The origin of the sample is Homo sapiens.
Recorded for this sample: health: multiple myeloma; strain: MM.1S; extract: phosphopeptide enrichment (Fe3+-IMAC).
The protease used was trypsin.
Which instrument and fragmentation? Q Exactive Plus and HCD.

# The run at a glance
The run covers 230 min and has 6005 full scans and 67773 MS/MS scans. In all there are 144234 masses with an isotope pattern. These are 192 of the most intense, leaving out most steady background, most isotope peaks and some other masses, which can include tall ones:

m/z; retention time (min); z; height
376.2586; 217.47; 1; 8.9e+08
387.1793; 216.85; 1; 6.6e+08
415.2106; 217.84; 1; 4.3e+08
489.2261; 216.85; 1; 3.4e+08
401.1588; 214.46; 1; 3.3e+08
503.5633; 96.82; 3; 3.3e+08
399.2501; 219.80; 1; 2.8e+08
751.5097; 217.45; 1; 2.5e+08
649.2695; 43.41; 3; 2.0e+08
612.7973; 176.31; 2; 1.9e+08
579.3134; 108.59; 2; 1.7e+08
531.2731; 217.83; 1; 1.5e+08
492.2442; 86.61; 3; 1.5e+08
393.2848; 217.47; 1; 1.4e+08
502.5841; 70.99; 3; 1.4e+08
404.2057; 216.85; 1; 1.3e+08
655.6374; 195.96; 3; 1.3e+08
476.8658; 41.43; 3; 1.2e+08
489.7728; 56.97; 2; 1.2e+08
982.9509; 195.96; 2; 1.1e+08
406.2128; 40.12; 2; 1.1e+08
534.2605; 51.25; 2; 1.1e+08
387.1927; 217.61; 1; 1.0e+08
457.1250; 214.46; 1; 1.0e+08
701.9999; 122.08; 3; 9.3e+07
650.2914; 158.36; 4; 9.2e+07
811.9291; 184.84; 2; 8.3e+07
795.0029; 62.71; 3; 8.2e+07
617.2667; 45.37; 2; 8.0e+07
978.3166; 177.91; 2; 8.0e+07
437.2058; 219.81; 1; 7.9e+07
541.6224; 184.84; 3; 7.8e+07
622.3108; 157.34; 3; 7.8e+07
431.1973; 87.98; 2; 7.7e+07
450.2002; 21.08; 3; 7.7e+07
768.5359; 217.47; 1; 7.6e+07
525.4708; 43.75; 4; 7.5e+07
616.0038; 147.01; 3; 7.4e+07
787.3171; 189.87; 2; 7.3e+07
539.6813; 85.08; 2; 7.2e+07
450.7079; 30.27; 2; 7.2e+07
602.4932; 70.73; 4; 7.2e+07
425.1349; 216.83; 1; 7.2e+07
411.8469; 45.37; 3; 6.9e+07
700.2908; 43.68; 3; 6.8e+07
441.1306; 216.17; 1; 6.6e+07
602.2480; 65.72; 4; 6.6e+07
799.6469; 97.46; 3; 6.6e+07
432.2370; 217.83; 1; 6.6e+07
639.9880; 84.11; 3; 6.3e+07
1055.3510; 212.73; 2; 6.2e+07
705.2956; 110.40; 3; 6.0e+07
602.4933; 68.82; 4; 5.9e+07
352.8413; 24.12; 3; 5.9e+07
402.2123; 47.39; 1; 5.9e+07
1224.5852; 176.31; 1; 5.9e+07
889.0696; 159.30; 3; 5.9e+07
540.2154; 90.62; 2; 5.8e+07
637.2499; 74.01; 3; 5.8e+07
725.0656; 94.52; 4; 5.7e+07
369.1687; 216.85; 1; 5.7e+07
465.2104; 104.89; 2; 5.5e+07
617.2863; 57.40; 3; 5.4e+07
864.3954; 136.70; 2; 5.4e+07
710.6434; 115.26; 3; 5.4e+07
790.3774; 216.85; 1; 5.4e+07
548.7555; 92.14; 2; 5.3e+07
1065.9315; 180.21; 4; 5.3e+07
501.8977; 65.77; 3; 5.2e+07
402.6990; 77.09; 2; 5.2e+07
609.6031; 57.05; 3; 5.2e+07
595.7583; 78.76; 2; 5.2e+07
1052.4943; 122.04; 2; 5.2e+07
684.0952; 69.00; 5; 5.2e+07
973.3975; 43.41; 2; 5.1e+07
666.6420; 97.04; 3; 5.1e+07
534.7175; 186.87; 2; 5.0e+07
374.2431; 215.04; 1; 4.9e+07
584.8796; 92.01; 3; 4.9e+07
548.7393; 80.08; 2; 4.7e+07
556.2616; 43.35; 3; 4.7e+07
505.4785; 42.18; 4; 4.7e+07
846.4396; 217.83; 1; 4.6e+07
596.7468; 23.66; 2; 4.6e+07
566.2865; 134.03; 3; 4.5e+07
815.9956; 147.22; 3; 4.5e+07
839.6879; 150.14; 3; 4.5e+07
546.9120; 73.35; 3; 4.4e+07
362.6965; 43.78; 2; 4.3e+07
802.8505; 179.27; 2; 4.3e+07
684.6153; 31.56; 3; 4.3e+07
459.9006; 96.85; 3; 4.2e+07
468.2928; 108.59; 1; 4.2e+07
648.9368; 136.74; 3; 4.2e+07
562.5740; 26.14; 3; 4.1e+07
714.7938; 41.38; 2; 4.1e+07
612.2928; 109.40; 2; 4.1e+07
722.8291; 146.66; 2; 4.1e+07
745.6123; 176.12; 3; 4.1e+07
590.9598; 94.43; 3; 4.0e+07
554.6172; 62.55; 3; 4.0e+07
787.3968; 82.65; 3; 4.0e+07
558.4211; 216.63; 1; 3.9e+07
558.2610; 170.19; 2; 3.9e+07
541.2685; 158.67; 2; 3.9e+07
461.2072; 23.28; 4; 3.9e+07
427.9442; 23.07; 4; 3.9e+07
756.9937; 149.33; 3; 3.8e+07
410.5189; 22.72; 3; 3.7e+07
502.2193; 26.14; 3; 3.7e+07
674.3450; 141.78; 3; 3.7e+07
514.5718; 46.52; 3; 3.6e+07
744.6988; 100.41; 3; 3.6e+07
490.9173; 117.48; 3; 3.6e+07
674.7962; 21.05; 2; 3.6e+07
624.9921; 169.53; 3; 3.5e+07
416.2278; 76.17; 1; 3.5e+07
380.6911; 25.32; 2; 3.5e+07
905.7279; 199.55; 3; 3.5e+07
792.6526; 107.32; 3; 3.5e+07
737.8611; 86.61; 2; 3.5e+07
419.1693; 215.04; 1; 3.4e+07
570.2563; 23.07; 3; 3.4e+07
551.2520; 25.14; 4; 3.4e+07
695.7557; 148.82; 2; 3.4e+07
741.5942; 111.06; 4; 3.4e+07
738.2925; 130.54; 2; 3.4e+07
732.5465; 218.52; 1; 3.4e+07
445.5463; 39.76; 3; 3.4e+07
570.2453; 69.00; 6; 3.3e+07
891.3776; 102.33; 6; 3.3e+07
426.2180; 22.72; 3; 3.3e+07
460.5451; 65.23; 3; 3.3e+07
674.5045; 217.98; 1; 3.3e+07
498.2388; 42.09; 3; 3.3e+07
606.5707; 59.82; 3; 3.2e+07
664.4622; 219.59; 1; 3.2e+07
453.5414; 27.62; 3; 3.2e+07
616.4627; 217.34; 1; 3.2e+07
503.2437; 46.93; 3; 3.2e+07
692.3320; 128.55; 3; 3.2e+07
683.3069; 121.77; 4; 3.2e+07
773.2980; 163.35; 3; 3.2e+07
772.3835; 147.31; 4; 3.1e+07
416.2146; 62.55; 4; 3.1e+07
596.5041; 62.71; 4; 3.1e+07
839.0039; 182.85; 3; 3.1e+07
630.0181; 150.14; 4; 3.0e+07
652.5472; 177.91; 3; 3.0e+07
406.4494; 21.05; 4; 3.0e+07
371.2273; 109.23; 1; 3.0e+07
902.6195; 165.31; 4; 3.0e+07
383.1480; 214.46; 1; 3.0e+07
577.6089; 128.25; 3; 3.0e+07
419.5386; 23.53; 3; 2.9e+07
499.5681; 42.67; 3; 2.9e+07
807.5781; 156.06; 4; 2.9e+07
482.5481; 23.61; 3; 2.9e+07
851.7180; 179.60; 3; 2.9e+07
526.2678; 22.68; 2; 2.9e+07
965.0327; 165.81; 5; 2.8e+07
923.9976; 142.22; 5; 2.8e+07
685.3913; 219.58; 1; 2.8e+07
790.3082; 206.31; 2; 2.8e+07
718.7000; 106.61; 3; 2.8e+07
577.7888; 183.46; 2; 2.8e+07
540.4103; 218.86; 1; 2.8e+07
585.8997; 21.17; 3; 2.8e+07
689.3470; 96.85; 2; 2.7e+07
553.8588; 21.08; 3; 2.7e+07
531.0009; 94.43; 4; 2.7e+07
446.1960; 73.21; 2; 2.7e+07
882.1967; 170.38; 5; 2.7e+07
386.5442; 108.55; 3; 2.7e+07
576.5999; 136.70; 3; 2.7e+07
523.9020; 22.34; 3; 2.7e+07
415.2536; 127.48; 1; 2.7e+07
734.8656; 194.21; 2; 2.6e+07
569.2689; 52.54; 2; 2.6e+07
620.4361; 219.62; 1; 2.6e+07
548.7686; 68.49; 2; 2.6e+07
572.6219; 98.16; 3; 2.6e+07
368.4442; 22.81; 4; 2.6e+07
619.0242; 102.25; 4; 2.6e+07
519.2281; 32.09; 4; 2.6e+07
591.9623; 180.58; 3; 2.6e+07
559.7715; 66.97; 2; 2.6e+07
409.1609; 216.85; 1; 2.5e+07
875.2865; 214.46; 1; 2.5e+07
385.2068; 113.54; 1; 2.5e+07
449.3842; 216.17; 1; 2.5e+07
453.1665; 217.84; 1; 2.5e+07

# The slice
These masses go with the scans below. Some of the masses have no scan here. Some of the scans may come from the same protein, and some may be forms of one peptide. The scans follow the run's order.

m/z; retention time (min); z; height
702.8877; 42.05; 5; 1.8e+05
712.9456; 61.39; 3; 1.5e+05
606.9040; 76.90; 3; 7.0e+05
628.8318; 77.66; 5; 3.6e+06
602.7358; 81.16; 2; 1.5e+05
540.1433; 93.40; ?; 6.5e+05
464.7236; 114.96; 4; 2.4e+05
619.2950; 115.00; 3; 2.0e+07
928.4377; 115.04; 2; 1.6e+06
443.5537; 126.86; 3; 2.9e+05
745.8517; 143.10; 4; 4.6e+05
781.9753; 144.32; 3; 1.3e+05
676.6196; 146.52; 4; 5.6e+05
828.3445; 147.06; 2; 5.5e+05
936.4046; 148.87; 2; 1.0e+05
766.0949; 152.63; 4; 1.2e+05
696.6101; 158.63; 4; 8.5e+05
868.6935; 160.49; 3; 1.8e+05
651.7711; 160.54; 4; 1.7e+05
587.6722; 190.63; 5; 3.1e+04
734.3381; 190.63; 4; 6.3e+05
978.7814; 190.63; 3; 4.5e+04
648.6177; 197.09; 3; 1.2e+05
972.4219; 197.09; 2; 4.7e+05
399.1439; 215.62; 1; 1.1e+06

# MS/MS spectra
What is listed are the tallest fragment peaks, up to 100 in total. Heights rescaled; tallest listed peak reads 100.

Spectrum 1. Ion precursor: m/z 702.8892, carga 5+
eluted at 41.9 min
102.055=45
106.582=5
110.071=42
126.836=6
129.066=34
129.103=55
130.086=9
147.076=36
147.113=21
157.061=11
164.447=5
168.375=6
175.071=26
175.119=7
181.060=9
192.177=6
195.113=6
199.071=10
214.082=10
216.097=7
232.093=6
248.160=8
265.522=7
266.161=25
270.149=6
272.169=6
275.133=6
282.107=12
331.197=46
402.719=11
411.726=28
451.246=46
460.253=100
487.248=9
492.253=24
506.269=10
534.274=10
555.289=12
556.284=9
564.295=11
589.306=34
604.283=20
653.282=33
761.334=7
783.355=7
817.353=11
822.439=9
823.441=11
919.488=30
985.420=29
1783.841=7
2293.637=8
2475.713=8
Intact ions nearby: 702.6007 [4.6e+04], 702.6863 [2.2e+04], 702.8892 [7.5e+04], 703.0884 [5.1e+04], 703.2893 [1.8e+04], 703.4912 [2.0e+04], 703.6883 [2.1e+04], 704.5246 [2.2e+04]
Best candidate: SSGANTS[Phospho]KDRPHAS[Phospho]GTDGDESEEDPPEHKPSK isolated at M+1 - unlikely, 10%; alternatively SSGANTSKDRPHAS[Phospho]GTDGDES[Phospho]EEDPPEHKPSK isolated at M+1 - unlikely, 5%; alternatively SSGANTS[Phospho]KDRPHASGTDGDES[Phospho]EEDPPEHKPSK isolated at M+1 - unlikely, 5%; alternatively SSGANT[Phospho]SKDRPHAS[Phospho]GTDGDESEEDPPEHKPSK isolated at M+1 - unlikely, 5%; alternatively something else - likely, 75%
The peaks do not settle the modification site.
From: Trimethylguanosine synthase (TGS1, Q96RS0), if the peptide is right
Peak assignments (top candidate): 147.113 [y1], 331.197 [y3], 822.439 [y7], 411.726 [y7++], 460.253 [y8++], 175.071 [b2], 232.093 [b3], 129.103 [y1-H2O], 130.086 [y1-NH3], 402.719 [y7-H2O++], 451.246 [y8-H2O++], 157.061 [b2-H2O], 214.082 [b3-H2O], 147.076 [a2], 129.066 [GA internal], 195.113 [PP internal], 216.097 [NT internal], 266.161 [HK internal], 492.253 [PEHK internal], 589.306 [PPEHK internal], 102.055 [immonium E], 110.071 [immonium H], 823.441 [y7 isotope]

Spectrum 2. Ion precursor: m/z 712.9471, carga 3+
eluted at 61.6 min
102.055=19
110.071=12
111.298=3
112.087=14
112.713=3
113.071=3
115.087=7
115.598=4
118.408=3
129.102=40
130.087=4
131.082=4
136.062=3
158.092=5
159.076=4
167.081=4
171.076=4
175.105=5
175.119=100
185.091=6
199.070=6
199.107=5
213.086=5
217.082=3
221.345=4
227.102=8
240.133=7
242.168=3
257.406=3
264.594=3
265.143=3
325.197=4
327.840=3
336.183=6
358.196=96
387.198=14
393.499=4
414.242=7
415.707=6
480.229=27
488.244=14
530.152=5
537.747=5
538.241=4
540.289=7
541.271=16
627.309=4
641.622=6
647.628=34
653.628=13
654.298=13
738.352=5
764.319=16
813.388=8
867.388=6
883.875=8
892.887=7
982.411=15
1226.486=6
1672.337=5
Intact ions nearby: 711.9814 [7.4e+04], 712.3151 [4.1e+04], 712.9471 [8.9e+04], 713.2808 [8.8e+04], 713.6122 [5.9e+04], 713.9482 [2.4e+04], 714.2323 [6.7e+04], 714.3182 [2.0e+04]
Best candidate: ASVRGS[Phospho]S[Phospho]EEDEDARTPDR - probable, 95%
From: LEM domain-containing protein 2 (LEMD2, Q8NC56)
Peak assignments: 175.119 [y1], 387.198 [y3], 488.244 [y4], 358.196 [y6++], 415.707 [y7++], 480.229 [y8++], 537.747 [y9++], 159.076 [b2], 414.242 [b4], 158.092 [y1-NH3], 813.388 [y7-NH3], 240.133 [b3-H2O], 540.289 [b6-H3PO4], 131.082 [a2], 185.091 [PD-CO internal], 199.107 [TP internal], 213.086 [PD internal], 102.055 [immonium E], 112.087 [immonium R-NH3]

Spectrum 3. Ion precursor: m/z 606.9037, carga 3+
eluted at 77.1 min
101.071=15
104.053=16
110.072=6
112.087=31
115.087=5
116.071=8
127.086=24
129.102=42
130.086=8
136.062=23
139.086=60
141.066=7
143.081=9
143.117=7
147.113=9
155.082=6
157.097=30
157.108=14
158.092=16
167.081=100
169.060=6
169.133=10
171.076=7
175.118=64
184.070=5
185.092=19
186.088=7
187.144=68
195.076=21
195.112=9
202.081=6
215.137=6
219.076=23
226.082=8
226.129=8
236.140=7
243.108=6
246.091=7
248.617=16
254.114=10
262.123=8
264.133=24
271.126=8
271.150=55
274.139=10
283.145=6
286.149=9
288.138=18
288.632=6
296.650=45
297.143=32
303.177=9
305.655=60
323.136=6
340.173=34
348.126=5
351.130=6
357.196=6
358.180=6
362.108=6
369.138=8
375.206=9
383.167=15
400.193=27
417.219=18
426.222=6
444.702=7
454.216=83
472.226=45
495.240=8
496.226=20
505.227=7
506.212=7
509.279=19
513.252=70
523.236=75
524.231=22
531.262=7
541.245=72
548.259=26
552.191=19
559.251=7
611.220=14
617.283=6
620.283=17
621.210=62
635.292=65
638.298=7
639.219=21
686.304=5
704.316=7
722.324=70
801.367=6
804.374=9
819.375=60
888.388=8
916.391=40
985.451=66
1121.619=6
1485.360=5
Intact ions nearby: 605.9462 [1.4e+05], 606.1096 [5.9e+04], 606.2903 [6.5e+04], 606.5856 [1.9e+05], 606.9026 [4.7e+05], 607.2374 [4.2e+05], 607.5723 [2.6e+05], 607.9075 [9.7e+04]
Best candidate: RNS[Phospho]NSPPS[Phospho]PSSMNQR - probable, 85%; alternatively RNSNS[Phospho]PPS[Phospho]PSSMNQR - unlikely, 10%
The peaks do not settle the modification site.
From: Interferon regulatory factor 2-binding protein 2 (IRF2BP2, Q7Z5L9)
Peak assignments (top candidate): 175.118 [y1], 303.177 [y2], 417.219 [y3], 548.259 [y4], 635.292 [y5], 722.324 [y6], 819.375 [y7], 271.150 [b2], 552.191 [b4], 639.219 [b5], 157.108 [y1-H2O], 158.092 [y1-NH3], 286.149 [y2-NH3], 400.193 [y3-NH3], 617.283 [y5-H2O], 704.316 [y6-H2O], 801.367 [y7-H2O], 888.388 [y8-H3PO4], 444.702 [y8-H3PO4++], 985.451 [y9-H3PO4], 340.173 [b3-H3PO4], 454.216 [b4-H3PO4], 541.245 [b5-H3PO4], 621.210 [b5-H2O], 271.126 [b5-H3PO4++], 638.298 [b6-H3PO4], 362.108 [PPS[Phospho] internal], 101.071 [immonium Q], 104.053 [immonium M], 112.087 [immonium R-NH3]

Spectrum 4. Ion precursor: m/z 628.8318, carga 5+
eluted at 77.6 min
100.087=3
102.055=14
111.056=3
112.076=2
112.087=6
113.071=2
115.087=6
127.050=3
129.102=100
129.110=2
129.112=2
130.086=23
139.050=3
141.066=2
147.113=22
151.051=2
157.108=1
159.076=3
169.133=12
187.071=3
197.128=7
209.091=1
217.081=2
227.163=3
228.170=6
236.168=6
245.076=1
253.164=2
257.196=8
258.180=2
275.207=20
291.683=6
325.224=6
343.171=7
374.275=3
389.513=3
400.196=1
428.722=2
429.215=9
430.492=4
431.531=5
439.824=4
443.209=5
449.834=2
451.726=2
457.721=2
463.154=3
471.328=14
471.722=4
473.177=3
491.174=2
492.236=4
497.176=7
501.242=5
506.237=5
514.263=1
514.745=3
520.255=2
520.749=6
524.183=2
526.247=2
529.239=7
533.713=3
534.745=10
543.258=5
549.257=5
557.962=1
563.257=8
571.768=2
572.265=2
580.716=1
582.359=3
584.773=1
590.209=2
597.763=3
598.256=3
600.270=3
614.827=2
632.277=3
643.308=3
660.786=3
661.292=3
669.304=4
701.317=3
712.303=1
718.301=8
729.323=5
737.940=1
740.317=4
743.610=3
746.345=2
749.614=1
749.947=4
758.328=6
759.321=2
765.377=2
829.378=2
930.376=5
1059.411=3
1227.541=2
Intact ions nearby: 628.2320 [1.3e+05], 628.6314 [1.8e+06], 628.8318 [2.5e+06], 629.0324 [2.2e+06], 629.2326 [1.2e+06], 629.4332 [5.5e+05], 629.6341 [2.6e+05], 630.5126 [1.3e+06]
Best candidate: unknown

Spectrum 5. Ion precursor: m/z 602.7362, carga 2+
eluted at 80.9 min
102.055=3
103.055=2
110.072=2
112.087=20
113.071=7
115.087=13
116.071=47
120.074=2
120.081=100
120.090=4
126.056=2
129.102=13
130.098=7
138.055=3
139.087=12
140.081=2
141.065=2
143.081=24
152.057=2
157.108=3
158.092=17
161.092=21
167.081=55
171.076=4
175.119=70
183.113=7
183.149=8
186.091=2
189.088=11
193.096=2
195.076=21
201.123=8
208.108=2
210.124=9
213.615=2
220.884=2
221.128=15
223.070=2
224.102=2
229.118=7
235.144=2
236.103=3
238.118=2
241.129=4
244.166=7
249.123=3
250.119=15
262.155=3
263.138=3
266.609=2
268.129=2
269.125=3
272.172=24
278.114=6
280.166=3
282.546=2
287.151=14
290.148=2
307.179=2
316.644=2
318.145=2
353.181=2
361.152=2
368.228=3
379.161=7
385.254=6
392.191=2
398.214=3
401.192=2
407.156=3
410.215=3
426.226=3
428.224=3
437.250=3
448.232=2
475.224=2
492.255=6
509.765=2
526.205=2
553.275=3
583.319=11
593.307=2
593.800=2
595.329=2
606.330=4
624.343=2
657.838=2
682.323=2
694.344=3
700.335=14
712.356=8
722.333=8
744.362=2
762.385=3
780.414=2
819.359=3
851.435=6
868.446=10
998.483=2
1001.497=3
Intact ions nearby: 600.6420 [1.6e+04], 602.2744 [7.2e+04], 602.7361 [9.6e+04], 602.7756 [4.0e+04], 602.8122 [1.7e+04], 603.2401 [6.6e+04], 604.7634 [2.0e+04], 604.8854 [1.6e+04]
Best candidate: LDS[Phospho]SPVSS[Phospho]PR - possible, 40%; alternatively LDSS[Phospho]PVSS[Phospho]PR - unlikely, 30%; alternatively LDS[Phospho]SPVS[Phospho]SPR - unlikely, 15%; alternatively LDSS[Phospho]PVS[Phospho]SPR - unlikely, 10%
The peaks do not settle the modification site.
From: Zinc finger C3H1 domain-containing protein (ZFC3H1, O60293)
Peak assignments (top candidate): 175.119 [y1], 272.172 [y2], 526.205 [y4], 722.333 [y6], 229.118 [b2], 157.108 [y1-H2O], 158.092 [y1-NH3], 428.224 [y4-H3PO4], 624.343 [y6-H3PO4], 201.123 [a2], 112.087 [immonium R-NH3]

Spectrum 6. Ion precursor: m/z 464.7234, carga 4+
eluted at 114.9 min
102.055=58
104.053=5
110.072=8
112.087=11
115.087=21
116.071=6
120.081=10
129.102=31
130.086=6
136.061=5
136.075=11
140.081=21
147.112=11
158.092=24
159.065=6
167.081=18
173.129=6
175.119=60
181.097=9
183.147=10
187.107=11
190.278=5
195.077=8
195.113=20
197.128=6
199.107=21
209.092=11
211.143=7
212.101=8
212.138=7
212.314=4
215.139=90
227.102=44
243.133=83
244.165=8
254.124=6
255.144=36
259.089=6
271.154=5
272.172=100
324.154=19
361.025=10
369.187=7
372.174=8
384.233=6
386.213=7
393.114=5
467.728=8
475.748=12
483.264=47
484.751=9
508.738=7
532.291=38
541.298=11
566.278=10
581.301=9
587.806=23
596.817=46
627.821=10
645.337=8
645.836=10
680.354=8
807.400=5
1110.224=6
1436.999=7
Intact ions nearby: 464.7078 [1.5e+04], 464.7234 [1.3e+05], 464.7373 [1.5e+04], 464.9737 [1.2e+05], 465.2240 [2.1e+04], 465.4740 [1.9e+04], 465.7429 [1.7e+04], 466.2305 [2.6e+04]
Best candidate: LEEPPELNRQS[Phospho]PNPR - confident, 99%
From: Interferon regulatory factor 2-binding protein 2 (IRF2BP2, Q7Z5L9)
Peak assignments: 175.119 [y1], 272.172 [y2], 386.213 [y3], 483.264 [y4], 243.133 [b2], 372.174 [b3], 566.278 [b5], 158.092 [y1-NH3], 255.144 [y2-NH3], 369.187 [y3-NH3], 680.354 [y6-H3PO4], 475.748 [y8-H3PO4++], 532.291 [y9-H3PO4++], 596.817 [y10-H3PO4++], 645.337 [y11-H3PO4++], 215.139 [a2], 195.113 [PP internal], 199.107 [EP-CO internal], 209.092 [EP-H2O internal], 212.101 [PN internal], 227.102 [EP internal], 259.089 [EE internal], 324.154 [EPP internal], 384.233 [LNR internal], 393.114 [QS[Phospho]P internal], 102.055 [immonium E], 112.087 [immonium R-NH3], 645.836 [y11-H3PO4++ isotope]

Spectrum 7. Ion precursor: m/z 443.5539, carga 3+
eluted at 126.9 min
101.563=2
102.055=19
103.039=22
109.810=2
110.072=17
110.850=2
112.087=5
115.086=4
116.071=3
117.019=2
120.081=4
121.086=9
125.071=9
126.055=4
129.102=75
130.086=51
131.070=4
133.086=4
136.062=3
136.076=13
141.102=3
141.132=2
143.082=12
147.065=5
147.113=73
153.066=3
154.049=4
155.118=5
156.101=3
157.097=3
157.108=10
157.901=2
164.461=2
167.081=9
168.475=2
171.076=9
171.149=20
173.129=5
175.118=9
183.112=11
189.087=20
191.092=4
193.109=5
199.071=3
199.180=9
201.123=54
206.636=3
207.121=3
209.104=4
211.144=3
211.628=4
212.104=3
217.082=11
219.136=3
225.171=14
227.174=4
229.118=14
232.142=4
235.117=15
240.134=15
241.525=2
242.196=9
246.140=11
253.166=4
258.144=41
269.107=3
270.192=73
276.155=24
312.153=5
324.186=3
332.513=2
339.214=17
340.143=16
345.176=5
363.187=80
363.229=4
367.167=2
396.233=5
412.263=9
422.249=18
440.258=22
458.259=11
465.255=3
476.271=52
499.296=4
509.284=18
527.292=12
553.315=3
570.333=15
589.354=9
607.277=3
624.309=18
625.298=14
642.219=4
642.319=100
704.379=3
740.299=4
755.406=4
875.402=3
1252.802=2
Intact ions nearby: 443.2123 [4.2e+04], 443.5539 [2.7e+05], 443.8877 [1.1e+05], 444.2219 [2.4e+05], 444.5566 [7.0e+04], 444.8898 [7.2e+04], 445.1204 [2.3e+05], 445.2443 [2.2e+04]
Best candidate: RIS[Phospho]TSDILSEK - likely, 65%; alternatively RISTS[Phospho]DILSEK - unlikely, 15%; alternatively RIST[Phospho]SDILSEK - unlikely, 15%
The peaks do not settle the modification site.
From: Zinc finger C3H1 domain-containing protein (ZFC3H1, O60293)
Peak assignments (top candidate): 147.113 [y1], 276.155 [y2], 363.187 [y3], 476.271 [y4], 589.354 [y5], 704.379 [y6], 270.192 [b2], 740.299 [b6], 129.102 [y1-H2O], 130.086 [y1-NH3], 258.144 [y2-H2O], 345.176 [y3-H2O], 458.259 [y4-H2O], 253.166 [b2-NH3], 339.214 [b3-H3PO4], 440.258 [b4-H3PO4], 527.292 [b5-H3PO4], 642.319 [b6-H3PO4], 755.406 [b7-H3PO4], 242.196 [a2], 171.076 [TS-H2O internal], 173.129 [LS-CO internal], 183.112 [LS-H2O internal], 189.087 [TS internal], 199.071 [SE-H2O internal], 199.180 [IL-CO internal], 201.123 [LS internal], 217.082 [SE internal], 227.174 [IL internal], 229.118 [DI internal], 102.055 [immonium E], 112.087 [immonium R-NH3]

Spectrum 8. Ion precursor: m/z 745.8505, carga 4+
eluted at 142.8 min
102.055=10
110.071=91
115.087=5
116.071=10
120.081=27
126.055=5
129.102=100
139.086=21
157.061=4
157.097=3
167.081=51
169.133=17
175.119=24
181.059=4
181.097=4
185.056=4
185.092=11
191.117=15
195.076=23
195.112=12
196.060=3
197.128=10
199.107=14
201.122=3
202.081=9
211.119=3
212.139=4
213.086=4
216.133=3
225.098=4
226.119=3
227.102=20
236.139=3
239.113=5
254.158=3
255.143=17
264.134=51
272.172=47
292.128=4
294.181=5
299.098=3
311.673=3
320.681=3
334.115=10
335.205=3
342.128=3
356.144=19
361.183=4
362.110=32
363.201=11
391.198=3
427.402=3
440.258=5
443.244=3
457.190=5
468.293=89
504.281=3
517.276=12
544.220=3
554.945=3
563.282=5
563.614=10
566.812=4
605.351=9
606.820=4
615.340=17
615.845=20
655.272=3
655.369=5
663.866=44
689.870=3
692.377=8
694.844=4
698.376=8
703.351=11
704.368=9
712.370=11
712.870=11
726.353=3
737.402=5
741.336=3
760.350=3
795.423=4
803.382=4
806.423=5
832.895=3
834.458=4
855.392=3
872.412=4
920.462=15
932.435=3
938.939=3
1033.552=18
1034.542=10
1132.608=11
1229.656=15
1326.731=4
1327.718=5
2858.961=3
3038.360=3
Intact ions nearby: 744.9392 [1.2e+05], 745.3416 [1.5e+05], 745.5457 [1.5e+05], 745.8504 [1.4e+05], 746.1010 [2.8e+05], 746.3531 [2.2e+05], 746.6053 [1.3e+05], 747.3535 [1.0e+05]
Best candidate: AFKPEETSSNSDPPS[Phospho]PPVLNNSHPVPR - probable, 95%
From: Zinc finger C3H1 domain-containing protein (ZFC3H1, O60293)
Peak assignments: 175.119 [y1], 272.172 [y2], 468.293 [y4], 605.351 [y5], 692.377 [y6], 806.423 [y7], 920.462 [y8], 1033.552 [y9], 517.276 [y9++], 1132.608 [y10], 566.812 [y10++], 1229.656 [y11], 615.340 [y11++], 1326.731 [y12], 663.866 [y12++], 563.282 [y15+++], 760.350 [y21+++], 803.382 [b7], 255.143 [y2-NH3], 606.820 [y11-NH3++], 698.376 [y13-H3PO4++], 795.423 [y15-H3PO4++], 872.412 [b8-H2O], 191.117 [a2], 741.336 [p-H2O++++], 169.133 [PV-CO internal], 185.092 [DP-CO internal], 195.112 [PP internal], 197.128 [PV internal], 199.107 [PE-CO internal], 202.081 [SN internal], 213.086 [DP internal], 225.098 [SH internal], 227.102 [PE internal], 294.181 [PPV internal], 356.144 [PEE internal], 362.110 [PPS[Phospho] internal], 457.190 [PEET internal], 544.220 [PEETS internal], 102.055 [immonium E], 110.071 [immonium H], 120.081 [immonium F], 563.614 [y15+++ isotope], 615.845 [y11++ isotope]

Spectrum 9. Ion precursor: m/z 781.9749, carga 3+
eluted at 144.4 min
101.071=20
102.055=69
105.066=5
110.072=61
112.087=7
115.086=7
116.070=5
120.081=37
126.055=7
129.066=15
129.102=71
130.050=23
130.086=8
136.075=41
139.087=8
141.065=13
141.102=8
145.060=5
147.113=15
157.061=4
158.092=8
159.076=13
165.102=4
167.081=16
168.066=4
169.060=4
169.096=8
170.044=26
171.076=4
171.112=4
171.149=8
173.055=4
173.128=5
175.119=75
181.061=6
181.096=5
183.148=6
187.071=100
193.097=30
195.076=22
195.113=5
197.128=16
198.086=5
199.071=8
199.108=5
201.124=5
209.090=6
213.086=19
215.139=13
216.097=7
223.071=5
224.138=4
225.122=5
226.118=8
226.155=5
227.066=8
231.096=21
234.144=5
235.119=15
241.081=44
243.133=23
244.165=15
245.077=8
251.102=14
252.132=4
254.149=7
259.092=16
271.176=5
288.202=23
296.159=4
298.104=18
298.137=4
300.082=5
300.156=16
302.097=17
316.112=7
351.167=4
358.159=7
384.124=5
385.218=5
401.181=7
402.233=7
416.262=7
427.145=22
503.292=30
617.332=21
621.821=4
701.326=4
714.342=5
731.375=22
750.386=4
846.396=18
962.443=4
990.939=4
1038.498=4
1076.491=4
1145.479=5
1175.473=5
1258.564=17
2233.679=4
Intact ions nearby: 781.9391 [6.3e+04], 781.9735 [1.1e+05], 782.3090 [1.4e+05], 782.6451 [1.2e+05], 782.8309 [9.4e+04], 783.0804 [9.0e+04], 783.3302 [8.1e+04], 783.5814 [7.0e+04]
Best candidate: EEGELEDGEIS[Phospho]DDDNNSQIR - confident, 99%
From: Zinc finger C3H1 domain-containing protein (ZFC3H1, O60293)
Peak assignments: 175.119 [y1], 288.202 [y2], 416.262 [y3], 503.292 [y4], 617.332 [y5], 731.375 [y6], 846.396 [y7], 259.092 [b2], 316.112 [b3], 158.092 [y1-NH3], 271.176 [y2-NH3], 714.342 [y6-NH3], 1145.479 [y10-H3PO4], 1258.564 [y11-H3PO4], 241.081 [b2-H2O], 298.104 [b3-H2O], 427.145 [b4-H2O], 102.055 [a1], 231.096 [a2], 300.156 [GEL internal], 302.097 [EDG internal], 358.159 [LED internal], 101.071 [immonium Q], 112.087 [immonium R-NH3]

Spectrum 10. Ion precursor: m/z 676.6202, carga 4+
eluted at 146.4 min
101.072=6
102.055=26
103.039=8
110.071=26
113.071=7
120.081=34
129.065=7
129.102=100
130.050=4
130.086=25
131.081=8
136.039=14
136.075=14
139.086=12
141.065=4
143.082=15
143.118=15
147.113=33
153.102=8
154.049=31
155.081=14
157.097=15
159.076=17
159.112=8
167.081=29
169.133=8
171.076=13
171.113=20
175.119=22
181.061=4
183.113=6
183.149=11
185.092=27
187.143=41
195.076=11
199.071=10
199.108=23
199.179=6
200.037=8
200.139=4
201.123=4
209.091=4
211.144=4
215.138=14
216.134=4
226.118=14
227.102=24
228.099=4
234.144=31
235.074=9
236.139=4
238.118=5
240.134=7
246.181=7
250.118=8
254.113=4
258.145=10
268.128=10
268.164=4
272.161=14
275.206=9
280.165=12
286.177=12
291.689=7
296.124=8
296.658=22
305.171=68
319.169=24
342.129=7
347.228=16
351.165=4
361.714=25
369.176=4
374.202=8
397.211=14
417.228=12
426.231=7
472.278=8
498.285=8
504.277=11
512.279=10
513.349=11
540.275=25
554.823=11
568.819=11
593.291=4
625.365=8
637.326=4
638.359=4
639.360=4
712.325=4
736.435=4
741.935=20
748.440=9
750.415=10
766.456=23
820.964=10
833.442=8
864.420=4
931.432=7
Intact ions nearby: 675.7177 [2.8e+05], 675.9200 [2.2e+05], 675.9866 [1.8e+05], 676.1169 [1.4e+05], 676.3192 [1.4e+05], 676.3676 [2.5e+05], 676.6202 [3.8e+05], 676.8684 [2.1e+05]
Best candidate: KASSPS[Phospho]PLTIGTPESQRKPSIILSK isolated at M+1 - probable, 85%; alternatively something else - unlikely, 15%
From: mRNA-decapping enzyme 1A (DCP1A, Q9NPI6)
Peak assignments: 147.113 [y1], 234.144 [y2], 347.228 [y3], 741.935 [y13++], 820.964 [y15++], 200.139 [b2], 374.202 [b4], 129.102 [y1-H2O], 130.086 [y1-NH3], 216.134 [y2-H2O], 183.113 [b2-NH3], 540.275 [b6-H3PO4], 637.326 [b7-H3PO4], 319.169 [b7-H3PO4++], 750.415 [b8-H3PO4], 931.432 [b9-H2O], 426.231 [b9-H3PO4++], 101.072 [immonium Q], 102.055 [immonium E]

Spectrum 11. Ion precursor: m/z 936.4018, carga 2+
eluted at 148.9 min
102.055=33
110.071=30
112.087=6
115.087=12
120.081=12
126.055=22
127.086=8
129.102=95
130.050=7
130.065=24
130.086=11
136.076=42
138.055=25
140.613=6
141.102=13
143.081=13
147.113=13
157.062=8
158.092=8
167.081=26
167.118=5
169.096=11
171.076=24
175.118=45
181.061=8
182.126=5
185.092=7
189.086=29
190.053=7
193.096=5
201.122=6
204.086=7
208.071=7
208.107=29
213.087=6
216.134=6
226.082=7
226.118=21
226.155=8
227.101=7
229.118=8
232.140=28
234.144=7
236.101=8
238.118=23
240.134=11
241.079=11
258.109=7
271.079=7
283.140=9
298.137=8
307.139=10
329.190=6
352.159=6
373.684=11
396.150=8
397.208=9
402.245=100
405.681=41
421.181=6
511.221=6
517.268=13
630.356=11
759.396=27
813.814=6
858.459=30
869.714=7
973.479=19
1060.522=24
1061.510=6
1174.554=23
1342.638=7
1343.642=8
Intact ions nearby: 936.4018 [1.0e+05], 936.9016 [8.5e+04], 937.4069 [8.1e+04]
Best candidate: TSSSS[Phospho]PANSDVEIDGIGR - likely, 70%; alternatively TSSS[Phospho]SPANSDVEIDGIGR - unlikely, 15%; alternatively TSS[Phospho]SSPANSDVEIDGIGR - unlikely, 10%
The peaks do not settle the modification site.
From: Zinc finger C3H1 domain-containing protein (ZFC3H1, O60293)
Peak assignments (top candidate): 175.118 [y1], 232.140 [y2], 402.245 [y4], 517.268 [y5], 630.356 [y6], 759.396 [y7], 858.459 [y8], 973.479 [y9], 1060.522 [y10], 1174.554 [y11], 1342.638 [y13], 189.086 [b2], 158.092 [y1-NH3], 171.076 [b2-H2O], 258.109 [b3-H2O], 283.140 [PAN internal], 102.055 [immonium E], 112.087 [immonium R-NH3], 1343.642 [y13 isotope]

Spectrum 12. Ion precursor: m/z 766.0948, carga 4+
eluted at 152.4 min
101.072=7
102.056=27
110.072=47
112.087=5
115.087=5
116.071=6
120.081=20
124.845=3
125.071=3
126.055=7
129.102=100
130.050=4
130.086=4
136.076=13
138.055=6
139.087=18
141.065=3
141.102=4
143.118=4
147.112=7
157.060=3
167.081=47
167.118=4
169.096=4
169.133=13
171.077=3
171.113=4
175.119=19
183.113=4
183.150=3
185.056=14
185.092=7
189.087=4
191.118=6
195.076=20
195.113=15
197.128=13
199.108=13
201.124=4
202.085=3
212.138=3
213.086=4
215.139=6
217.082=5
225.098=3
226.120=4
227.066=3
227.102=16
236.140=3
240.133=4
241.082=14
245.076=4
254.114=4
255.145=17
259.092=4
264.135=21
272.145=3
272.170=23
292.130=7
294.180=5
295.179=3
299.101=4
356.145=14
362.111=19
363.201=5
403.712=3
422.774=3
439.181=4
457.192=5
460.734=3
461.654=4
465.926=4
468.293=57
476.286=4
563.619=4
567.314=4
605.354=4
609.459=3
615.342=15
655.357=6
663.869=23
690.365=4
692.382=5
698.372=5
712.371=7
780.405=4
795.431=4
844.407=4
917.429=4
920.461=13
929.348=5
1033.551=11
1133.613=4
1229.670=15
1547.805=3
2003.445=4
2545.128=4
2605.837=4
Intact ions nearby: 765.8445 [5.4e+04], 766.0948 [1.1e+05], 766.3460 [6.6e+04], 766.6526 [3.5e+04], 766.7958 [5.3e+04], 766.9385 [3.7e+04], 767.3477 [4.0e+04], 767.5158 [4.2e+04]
Best candidate: AFKPEETS[Phospho]SNSDPPS[Phospho]PPVLNNSHPVPR isolated at M+1 - unlikely, 25%; alternatively AFKPEET[Phospho]SSNSDPPS[Phospho]PPVLNNSHPVPR isolated at M+1 - unlikely, 25%; alternatively AFKPEETSS[Phospho]NSDPPS[Phospho]PPVLNNSHPVPR isolated at M+1 - unlikely, 20%; alternatively AFKPEETSSNS[Phospho]DPPS[Phospho]PPVLNNSHPVPR isolated at M+1 - unlikely, 20%
The peaks do not settle the modification site.
From: Zinc finger C3H1 domain-containing protein (ZFC3H1, O60293)
Peak assignments (top candidate): 175.119 [y1], 272.170 [y2], 468.293 [y4], 605.354 [y5], 692.382 [y6], 403.712 [y7++], 920.461 [y8], 460.734 [y8++], 1033.551 [y9], 1229.670 [y11], 615.342 [y11++], 663.869 [y12++], 844.407 [y15++], 255.145 [y2-NH3], 655.357 [y12-NH3++], 698.372 [y13-H3PO4++], 795.431 [y15-H3PO4++], 191.118 [a2], 294.180 [PPV internal], 356.145 [PEE internal], 362.111 [PPS[Phospho] internal], 457.192 [PEET internal], 102.056 [immonium E], 110.072 [immonium H], 112.087 [immonium R-NH3], 120.081 [immonium F]

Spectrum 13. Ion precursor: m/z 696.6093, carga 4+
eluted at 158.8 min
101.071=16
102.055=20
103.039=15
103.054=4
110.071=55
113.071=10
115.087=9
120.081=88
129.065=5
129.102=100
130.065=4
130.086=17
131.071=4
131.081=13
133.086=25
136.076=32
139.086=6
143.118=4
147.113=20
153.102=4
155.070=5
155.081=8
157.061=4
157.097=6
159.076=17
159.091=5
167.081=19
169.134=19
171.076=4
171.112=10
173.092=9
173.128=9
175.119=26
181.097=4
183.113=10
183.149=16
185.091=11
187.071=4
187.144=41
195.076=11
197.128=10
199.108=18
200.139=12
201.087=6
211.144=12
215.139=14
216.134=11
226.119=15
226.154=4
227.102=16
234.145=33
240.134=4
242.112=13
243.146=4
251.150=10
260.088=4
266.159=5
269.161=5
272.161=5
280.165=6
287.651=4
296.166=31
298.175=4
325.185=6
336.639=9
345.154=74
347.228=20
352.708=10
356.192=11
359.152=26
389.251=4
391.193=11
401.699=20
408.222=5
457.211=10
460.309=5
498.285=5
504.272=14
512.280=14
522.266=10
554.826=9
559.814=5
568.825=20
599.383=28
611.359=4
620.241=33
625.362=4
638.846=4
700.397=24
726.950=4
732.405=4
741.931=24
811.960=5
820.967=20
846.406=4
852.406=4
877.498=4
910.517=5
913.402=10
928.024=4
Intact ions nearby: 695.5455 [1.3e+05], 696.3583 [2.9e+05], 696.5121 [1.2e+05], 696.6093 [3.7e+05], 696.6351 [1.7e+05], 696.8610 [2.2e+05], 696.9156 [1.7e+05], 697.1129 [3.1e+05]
Best candidate: KASS[Phospho]PS[Phospho]PLTIGTPESQRKPSIILSK isolated at M+1 - possible, 55%; alternatively KAS[Phospho]SPS[Phospho]PLTIGTPESQRKPSIILSK isolated at M+1 - possible, 40%
The peaks do not settle the modification site.
From: mRNA-decapping enzyme 1A (DCP1A, Q9NPI6)
Peak assignments (top candidate): 147.113 [y1], 234.145 [y2], 347.228 [y3], 460.309 [y4], 741.931 [y13++], 820.967 [y15++], 877.498 [y16++], 928.024 [y17++], 200.139 [b2], 129.102 [y1-H2O], 130.086 [y1-NH3], 216.134 [y2-H2O], 811.960 [y15-H2O++], 183.113 [b2-NH3], 269.161 [b3-H2O], 356.192 [b4-H3PO4], 620.241 [b6-H3PO4], 359.152 [b7-H3PO4++], 101.071 [immonium Q], 102.055 [immonium E]

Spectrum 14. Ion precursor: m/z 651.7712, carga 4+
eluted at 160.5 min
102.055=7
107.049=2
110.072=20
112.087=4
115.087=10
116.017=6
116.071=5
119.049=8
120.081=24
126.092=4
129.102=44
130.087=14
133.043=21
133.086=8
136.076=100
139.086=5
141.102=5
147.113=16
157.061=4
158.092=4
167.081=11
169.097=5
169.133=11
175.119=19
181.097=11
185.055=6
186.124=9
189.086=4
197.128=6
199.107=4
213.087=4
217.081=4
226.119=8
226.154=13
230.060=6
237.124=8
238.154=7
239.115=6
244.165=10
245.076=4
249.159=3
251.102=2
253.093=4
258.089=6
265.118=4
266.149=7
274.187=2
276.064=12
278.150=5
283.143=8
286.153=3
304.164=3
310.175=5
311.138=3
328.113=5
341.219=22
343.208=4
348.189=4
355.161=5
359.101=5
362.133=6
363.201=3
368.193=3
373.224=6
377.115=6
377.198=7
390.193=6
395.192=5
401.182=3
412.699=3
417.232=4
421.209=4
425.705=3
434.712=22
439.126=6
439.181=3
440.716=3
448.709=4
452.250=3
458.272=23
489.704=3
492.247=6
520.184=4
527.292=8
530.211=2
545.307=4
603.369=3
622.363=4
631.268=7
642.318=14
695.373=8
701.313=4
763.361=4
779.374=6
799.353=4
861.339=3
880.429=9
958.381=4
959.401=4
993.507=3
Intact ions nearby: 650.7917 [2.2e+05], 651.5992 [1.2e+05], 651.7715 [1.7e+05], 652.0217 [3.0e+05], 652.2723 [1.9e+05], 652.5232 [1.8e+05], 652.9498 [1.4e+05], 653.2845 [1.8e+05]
Best candidate: PKFYC[Carbamidomethyl]DYC[Carbamidomethyl]DTYLTHDS[Phospho]PSVR - confident, 98%
From: U1 small nuclear ribonucleoprotein C (SNRPC, P09234)
Peak assignments: 175.119 [y1], 274.187 [y2], 458.272 [y4], 439.181 [y7++], 489.704 [y8++], 226.154 [b2], 373.224 [b3], 158.092 [y1-NH3], 343.208 [y3-H2O], 527.292 [y5-H3PO4], 642.318 [y6-H3PO4], 779.374 [y7-H3PO4], 390.193 [y7-H3PO4++], 880.429 [y8-H3PO4], 440.716 [y8-H3PO4++], 993.507 [y9-H3PO4], 439.126 [YC[Carbamidomethyl]D internal], 110.072 [immonium H], 112.087 [immonium R-NH3], 120.081 [immonium F], 133.043 [immonium C(cam)], 136.076 [immonium Y]

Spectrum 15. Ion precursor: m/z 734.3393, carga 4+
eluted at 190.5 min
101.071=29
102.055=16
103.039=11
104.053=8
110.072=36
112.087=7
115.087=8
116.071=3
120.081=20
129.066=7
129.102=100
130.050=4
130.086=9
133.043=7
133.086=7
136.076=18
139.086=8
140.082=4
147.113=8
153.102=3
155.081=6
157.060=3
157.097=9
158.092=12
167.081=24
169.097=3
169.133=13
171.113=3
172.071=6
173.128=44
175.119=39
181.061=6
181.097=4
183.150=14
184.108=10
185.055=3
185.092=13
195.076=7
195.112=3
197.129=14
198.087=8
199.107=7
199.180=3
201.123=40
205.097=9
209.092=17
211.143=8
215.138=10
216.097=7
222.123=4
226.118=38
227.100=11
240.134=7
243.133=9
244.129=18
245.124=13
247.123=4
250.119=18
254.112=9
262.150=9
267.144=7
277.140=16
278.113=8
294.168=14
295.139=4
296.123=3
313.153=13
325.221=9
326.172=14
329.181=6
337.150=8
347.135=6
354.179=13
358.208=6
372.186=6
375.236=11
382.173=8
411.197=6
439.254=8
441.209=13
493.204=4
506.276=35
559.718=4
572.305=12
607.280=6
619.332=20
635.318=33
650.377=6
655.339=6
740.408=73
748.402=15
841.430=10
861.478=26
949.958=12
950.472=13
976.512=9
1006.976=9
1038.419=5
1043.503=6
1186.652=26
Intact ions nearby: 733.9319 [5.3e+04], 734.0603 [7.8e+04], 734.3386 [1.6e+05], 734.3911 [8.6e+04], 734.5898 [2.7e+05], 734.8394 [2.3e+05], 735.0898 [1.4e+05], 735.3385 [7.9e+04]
Best candidate: DKQS[Phospho]PSQANGC[Carbamidomethyl]SDHRPIDILEMLSR - probable, 85%; alternatively DKQSPS[Phospho]QANGC[Carbamidomethyl]SDHRPIDILEMLSR - unlikely, 10%
The peaks do not settle the modification site.
From: mRNA-decapping enzyme 1A (DCP1A, Q9NPI6)
Peak assignments (top candidate): 175.119 [y1], 262.150 [y2], 375.236 [y3], 506.276 [y4], 635.318 [y5], 748.402 [y6], 861.478 [y7], 976.512 [y8], 1186.652 [y10], 740.408 [y12++], 841.430 [y14++], 949.958 [y16++], 1006.976 [y17++], 244.129 [b2], 372.186 [b3], 158.092 [y1-NH3], 245.124 [y2-NH3], 358.208 [y3-NH3], 226.118 [b2-H2O], 227.100 [b2-NH3], 354.179 [b3-H2O], 441.209 [b4-H3PO4], 313.153 [b6-H3PO4++], 326.172 [PID internal], 439.254 [PIDI internal], 101.071 [immonium Q], 102.055 [immonium E], 104.053 [immonium M], 110.072 [immonium H], 112.087 [immonium R-NH3], 133.043 [immonium C(cam)]

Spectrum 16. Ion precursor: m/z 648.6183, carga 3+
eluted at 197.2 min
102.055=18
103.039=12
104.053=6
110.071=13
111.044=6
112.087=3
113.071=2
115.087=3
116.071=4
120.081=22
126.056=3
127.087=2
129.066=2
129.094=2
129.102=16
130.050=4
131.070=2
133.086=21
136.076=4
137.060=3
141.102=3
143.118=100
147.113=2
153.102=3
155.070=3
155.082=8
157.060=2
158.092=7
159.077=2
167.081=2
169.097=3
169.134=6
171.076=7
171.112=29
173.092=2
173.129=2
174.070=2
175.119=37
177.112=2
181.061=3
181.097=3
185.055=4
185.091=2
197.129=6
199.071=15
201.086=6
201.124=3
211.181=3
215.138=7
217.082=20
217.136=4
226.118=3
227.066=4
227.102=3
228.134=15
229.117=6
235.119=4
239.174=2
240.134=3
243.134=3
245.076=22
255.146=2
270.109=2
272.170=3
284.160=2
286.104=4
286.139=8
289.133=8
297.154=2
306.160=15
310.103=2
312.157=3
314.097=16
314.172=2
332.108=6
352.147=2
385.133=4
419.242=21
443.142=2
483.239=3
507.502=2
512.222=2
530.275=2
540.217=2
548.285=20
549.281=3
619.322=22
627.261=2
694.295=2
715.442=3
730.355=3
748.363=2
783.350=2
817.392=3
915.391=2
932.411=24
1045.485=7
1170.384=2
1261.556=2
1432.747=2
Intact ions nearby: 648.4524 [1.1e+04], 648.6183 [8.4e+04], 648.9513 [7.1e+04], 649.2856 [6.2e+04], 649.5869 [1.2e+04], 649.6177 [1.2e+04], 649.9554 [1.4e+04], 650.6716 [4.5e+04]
Best candidate: GIGLDESELDS[Phospho]EAELMR - confident, 98%
From: Trimethylguanosine synthase (TGS1, Q96RS0)
Peak assignments: 175.119 [y1], 306.160 [y2], 419.242 [y3], 548.285 [y4], 619.322 [y5], 748.363 [y6], 171.112 [b2], 228.134 [b3], 158.092 [y1-NH3], 289.133 [y2-NH3], 530.275 [y4-H2O], 730.355 [y6-H2O], 817.392 [y7-H3PO4], 932.411 [y8-H3PO4], 153.102 [b2-H2O], 783.350 [b8-H2O], 143.118 [a2], 173.092 [EA-CO internal], 199.071 [ES-H2O internal], 201.086 [EA internal], 201.124 [LD-CO internal], 215.138 [EL-CO internal], 217.082 [ES internal], 227.066 [DE-H2O internal], 229.117 [LD internal], 243.134 [EL internal], 245.076 [DE internal], 286.139 [GLD internal], 314.097 [DES-H2O internal], 314.172 [AEL internal], 332.108 [DES internal], 102.055 [immonium E], 104.053 [immonium M], 112.087 [immonium R-NH3]

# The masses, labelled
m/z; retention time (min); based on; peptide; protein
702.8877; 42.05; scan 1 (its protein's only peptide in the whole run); SSGANTS[Phospho]KDRPHAS[Phospho]GTDGDESEEDPPEHKPSK isolated at M+1 (only a guess); TGS1, if the peptide is right (rests on one peptide)
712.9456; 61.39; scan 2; ASVRGS[Phospho]S[Phospho]EEDEDARTPDR; LEMD2
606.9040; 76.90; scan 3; RNS[Phospho]NSPPS[Phospho]PSSMNQR (site uncertain); IRF2BP2
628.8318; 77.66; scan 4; unknown; -
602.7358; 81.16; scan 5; LDS[Phospho]SPVSS[Phospho]PR (site uncertain); ZFC3H1
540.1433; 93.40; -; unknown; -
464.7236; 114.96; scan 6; LEEPPELNRQS[Phospho]PNPR; IRF2BP2
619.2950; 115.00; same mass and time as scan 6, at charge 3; LEEPPELNRQS[Phospho]PNPR; IRF2BP2
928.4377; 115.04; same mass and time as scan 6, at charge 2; LEEPPELNRQS[Phospho]PNPR; IRF2BP2
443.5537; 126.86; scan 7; RIS[Phospho]TSDILSEK (site uncertain); ZFC3H1
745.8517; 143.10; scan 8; AFKPEETSSNSDPPS[Phospho]PPVLNNSHPVPR; ZFC3H1
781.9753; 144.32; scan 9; EEGELEDGEIS[Phospho]DDDNNSQIR; ZFC3H1
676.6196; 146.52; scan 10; KASSPS[Phospho]PLTIGTPESQRKPSIILSK isolated at M+1; DCP1A
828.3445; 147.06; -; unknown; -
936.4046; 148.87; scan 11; TSSSS[Phospho]PANSDVEIDGIGR (site uncertain); ZFC3H1
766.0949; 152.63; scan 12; AFKPEETS[Phospho]SNSDPPS[Phospho]PPVLNNSHPVPR isolated at M+1 (site uncertain); ZFC3H1
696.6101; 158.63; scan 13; KASS[Phospho]PS[Phospho]PLTIGTPESQRKPSIILSK isolated at M+1 (site uncertain); DCP1A
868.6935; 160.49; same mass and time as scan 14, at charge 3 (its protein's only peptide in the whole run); PKFYC[Carbamidomethyl]DYC[Carbamidomethyl]DTYLTHDS[Phospho]PSVR; SNRPC (rests on one peptide)
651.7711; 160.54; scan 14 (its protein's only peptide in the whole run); PKFYC[Carbamidomethyl]DYC[Carbamidomethyl]DTYLTHDS[Phospho]PSVR; SNRPC (rests on one peptide)
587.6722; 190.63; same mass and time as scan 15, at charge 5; DKQS[Phospho]PSQANGC[Carbamidomethyl]SDHRPIDILEMLSR (site uncertain); DCP1A
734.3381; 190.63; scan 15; DKQS[Phospho]PSQANGC[Carbamidomethyl]SDHRPIDILEMLSR (site uncertain); DCP1A
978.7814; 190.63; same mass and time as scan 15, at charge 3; DKQS[Phospho]PSQANGC[Carbamidomethyl]SDHRPIDILEMLSR (site uncertain); DCP1A
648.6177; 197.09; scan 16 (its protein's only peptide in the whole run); GIGLDESELDS[Phospho]EAELMR; TGS1 (rests on one peptide)
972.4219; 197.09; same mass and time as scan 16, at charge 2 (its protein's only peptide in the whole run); GIGLDESELDS[Phospho]EAELMR; TGS1 (rests on one peptide)
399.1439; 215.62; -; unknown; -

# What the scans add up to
- Scans 3 and 6: 2 peptides of Interferon regulatory factor 2-binding protein 2 (IRF2BP2, Q7Z5L9). These scans cover residues 165-179 and 453-467 of its 587 residues.
- Scans 5, 7, 8, 9, 11 and 12: 5 peptides of Zinc finger C3H1 domain-containing protein (ZFC3H1, O60293). These scans cover residues 18-37, 350-360, 641-667, 801-818 and 946-955 of its 1989 residues.
- Scans 10, 13 and 15: 2 peptides of mRNA-decapping enzyme 1A (DCP1A, Q9NPI6). These scans cover residues 139-163 and 520-544 of its 582 residues.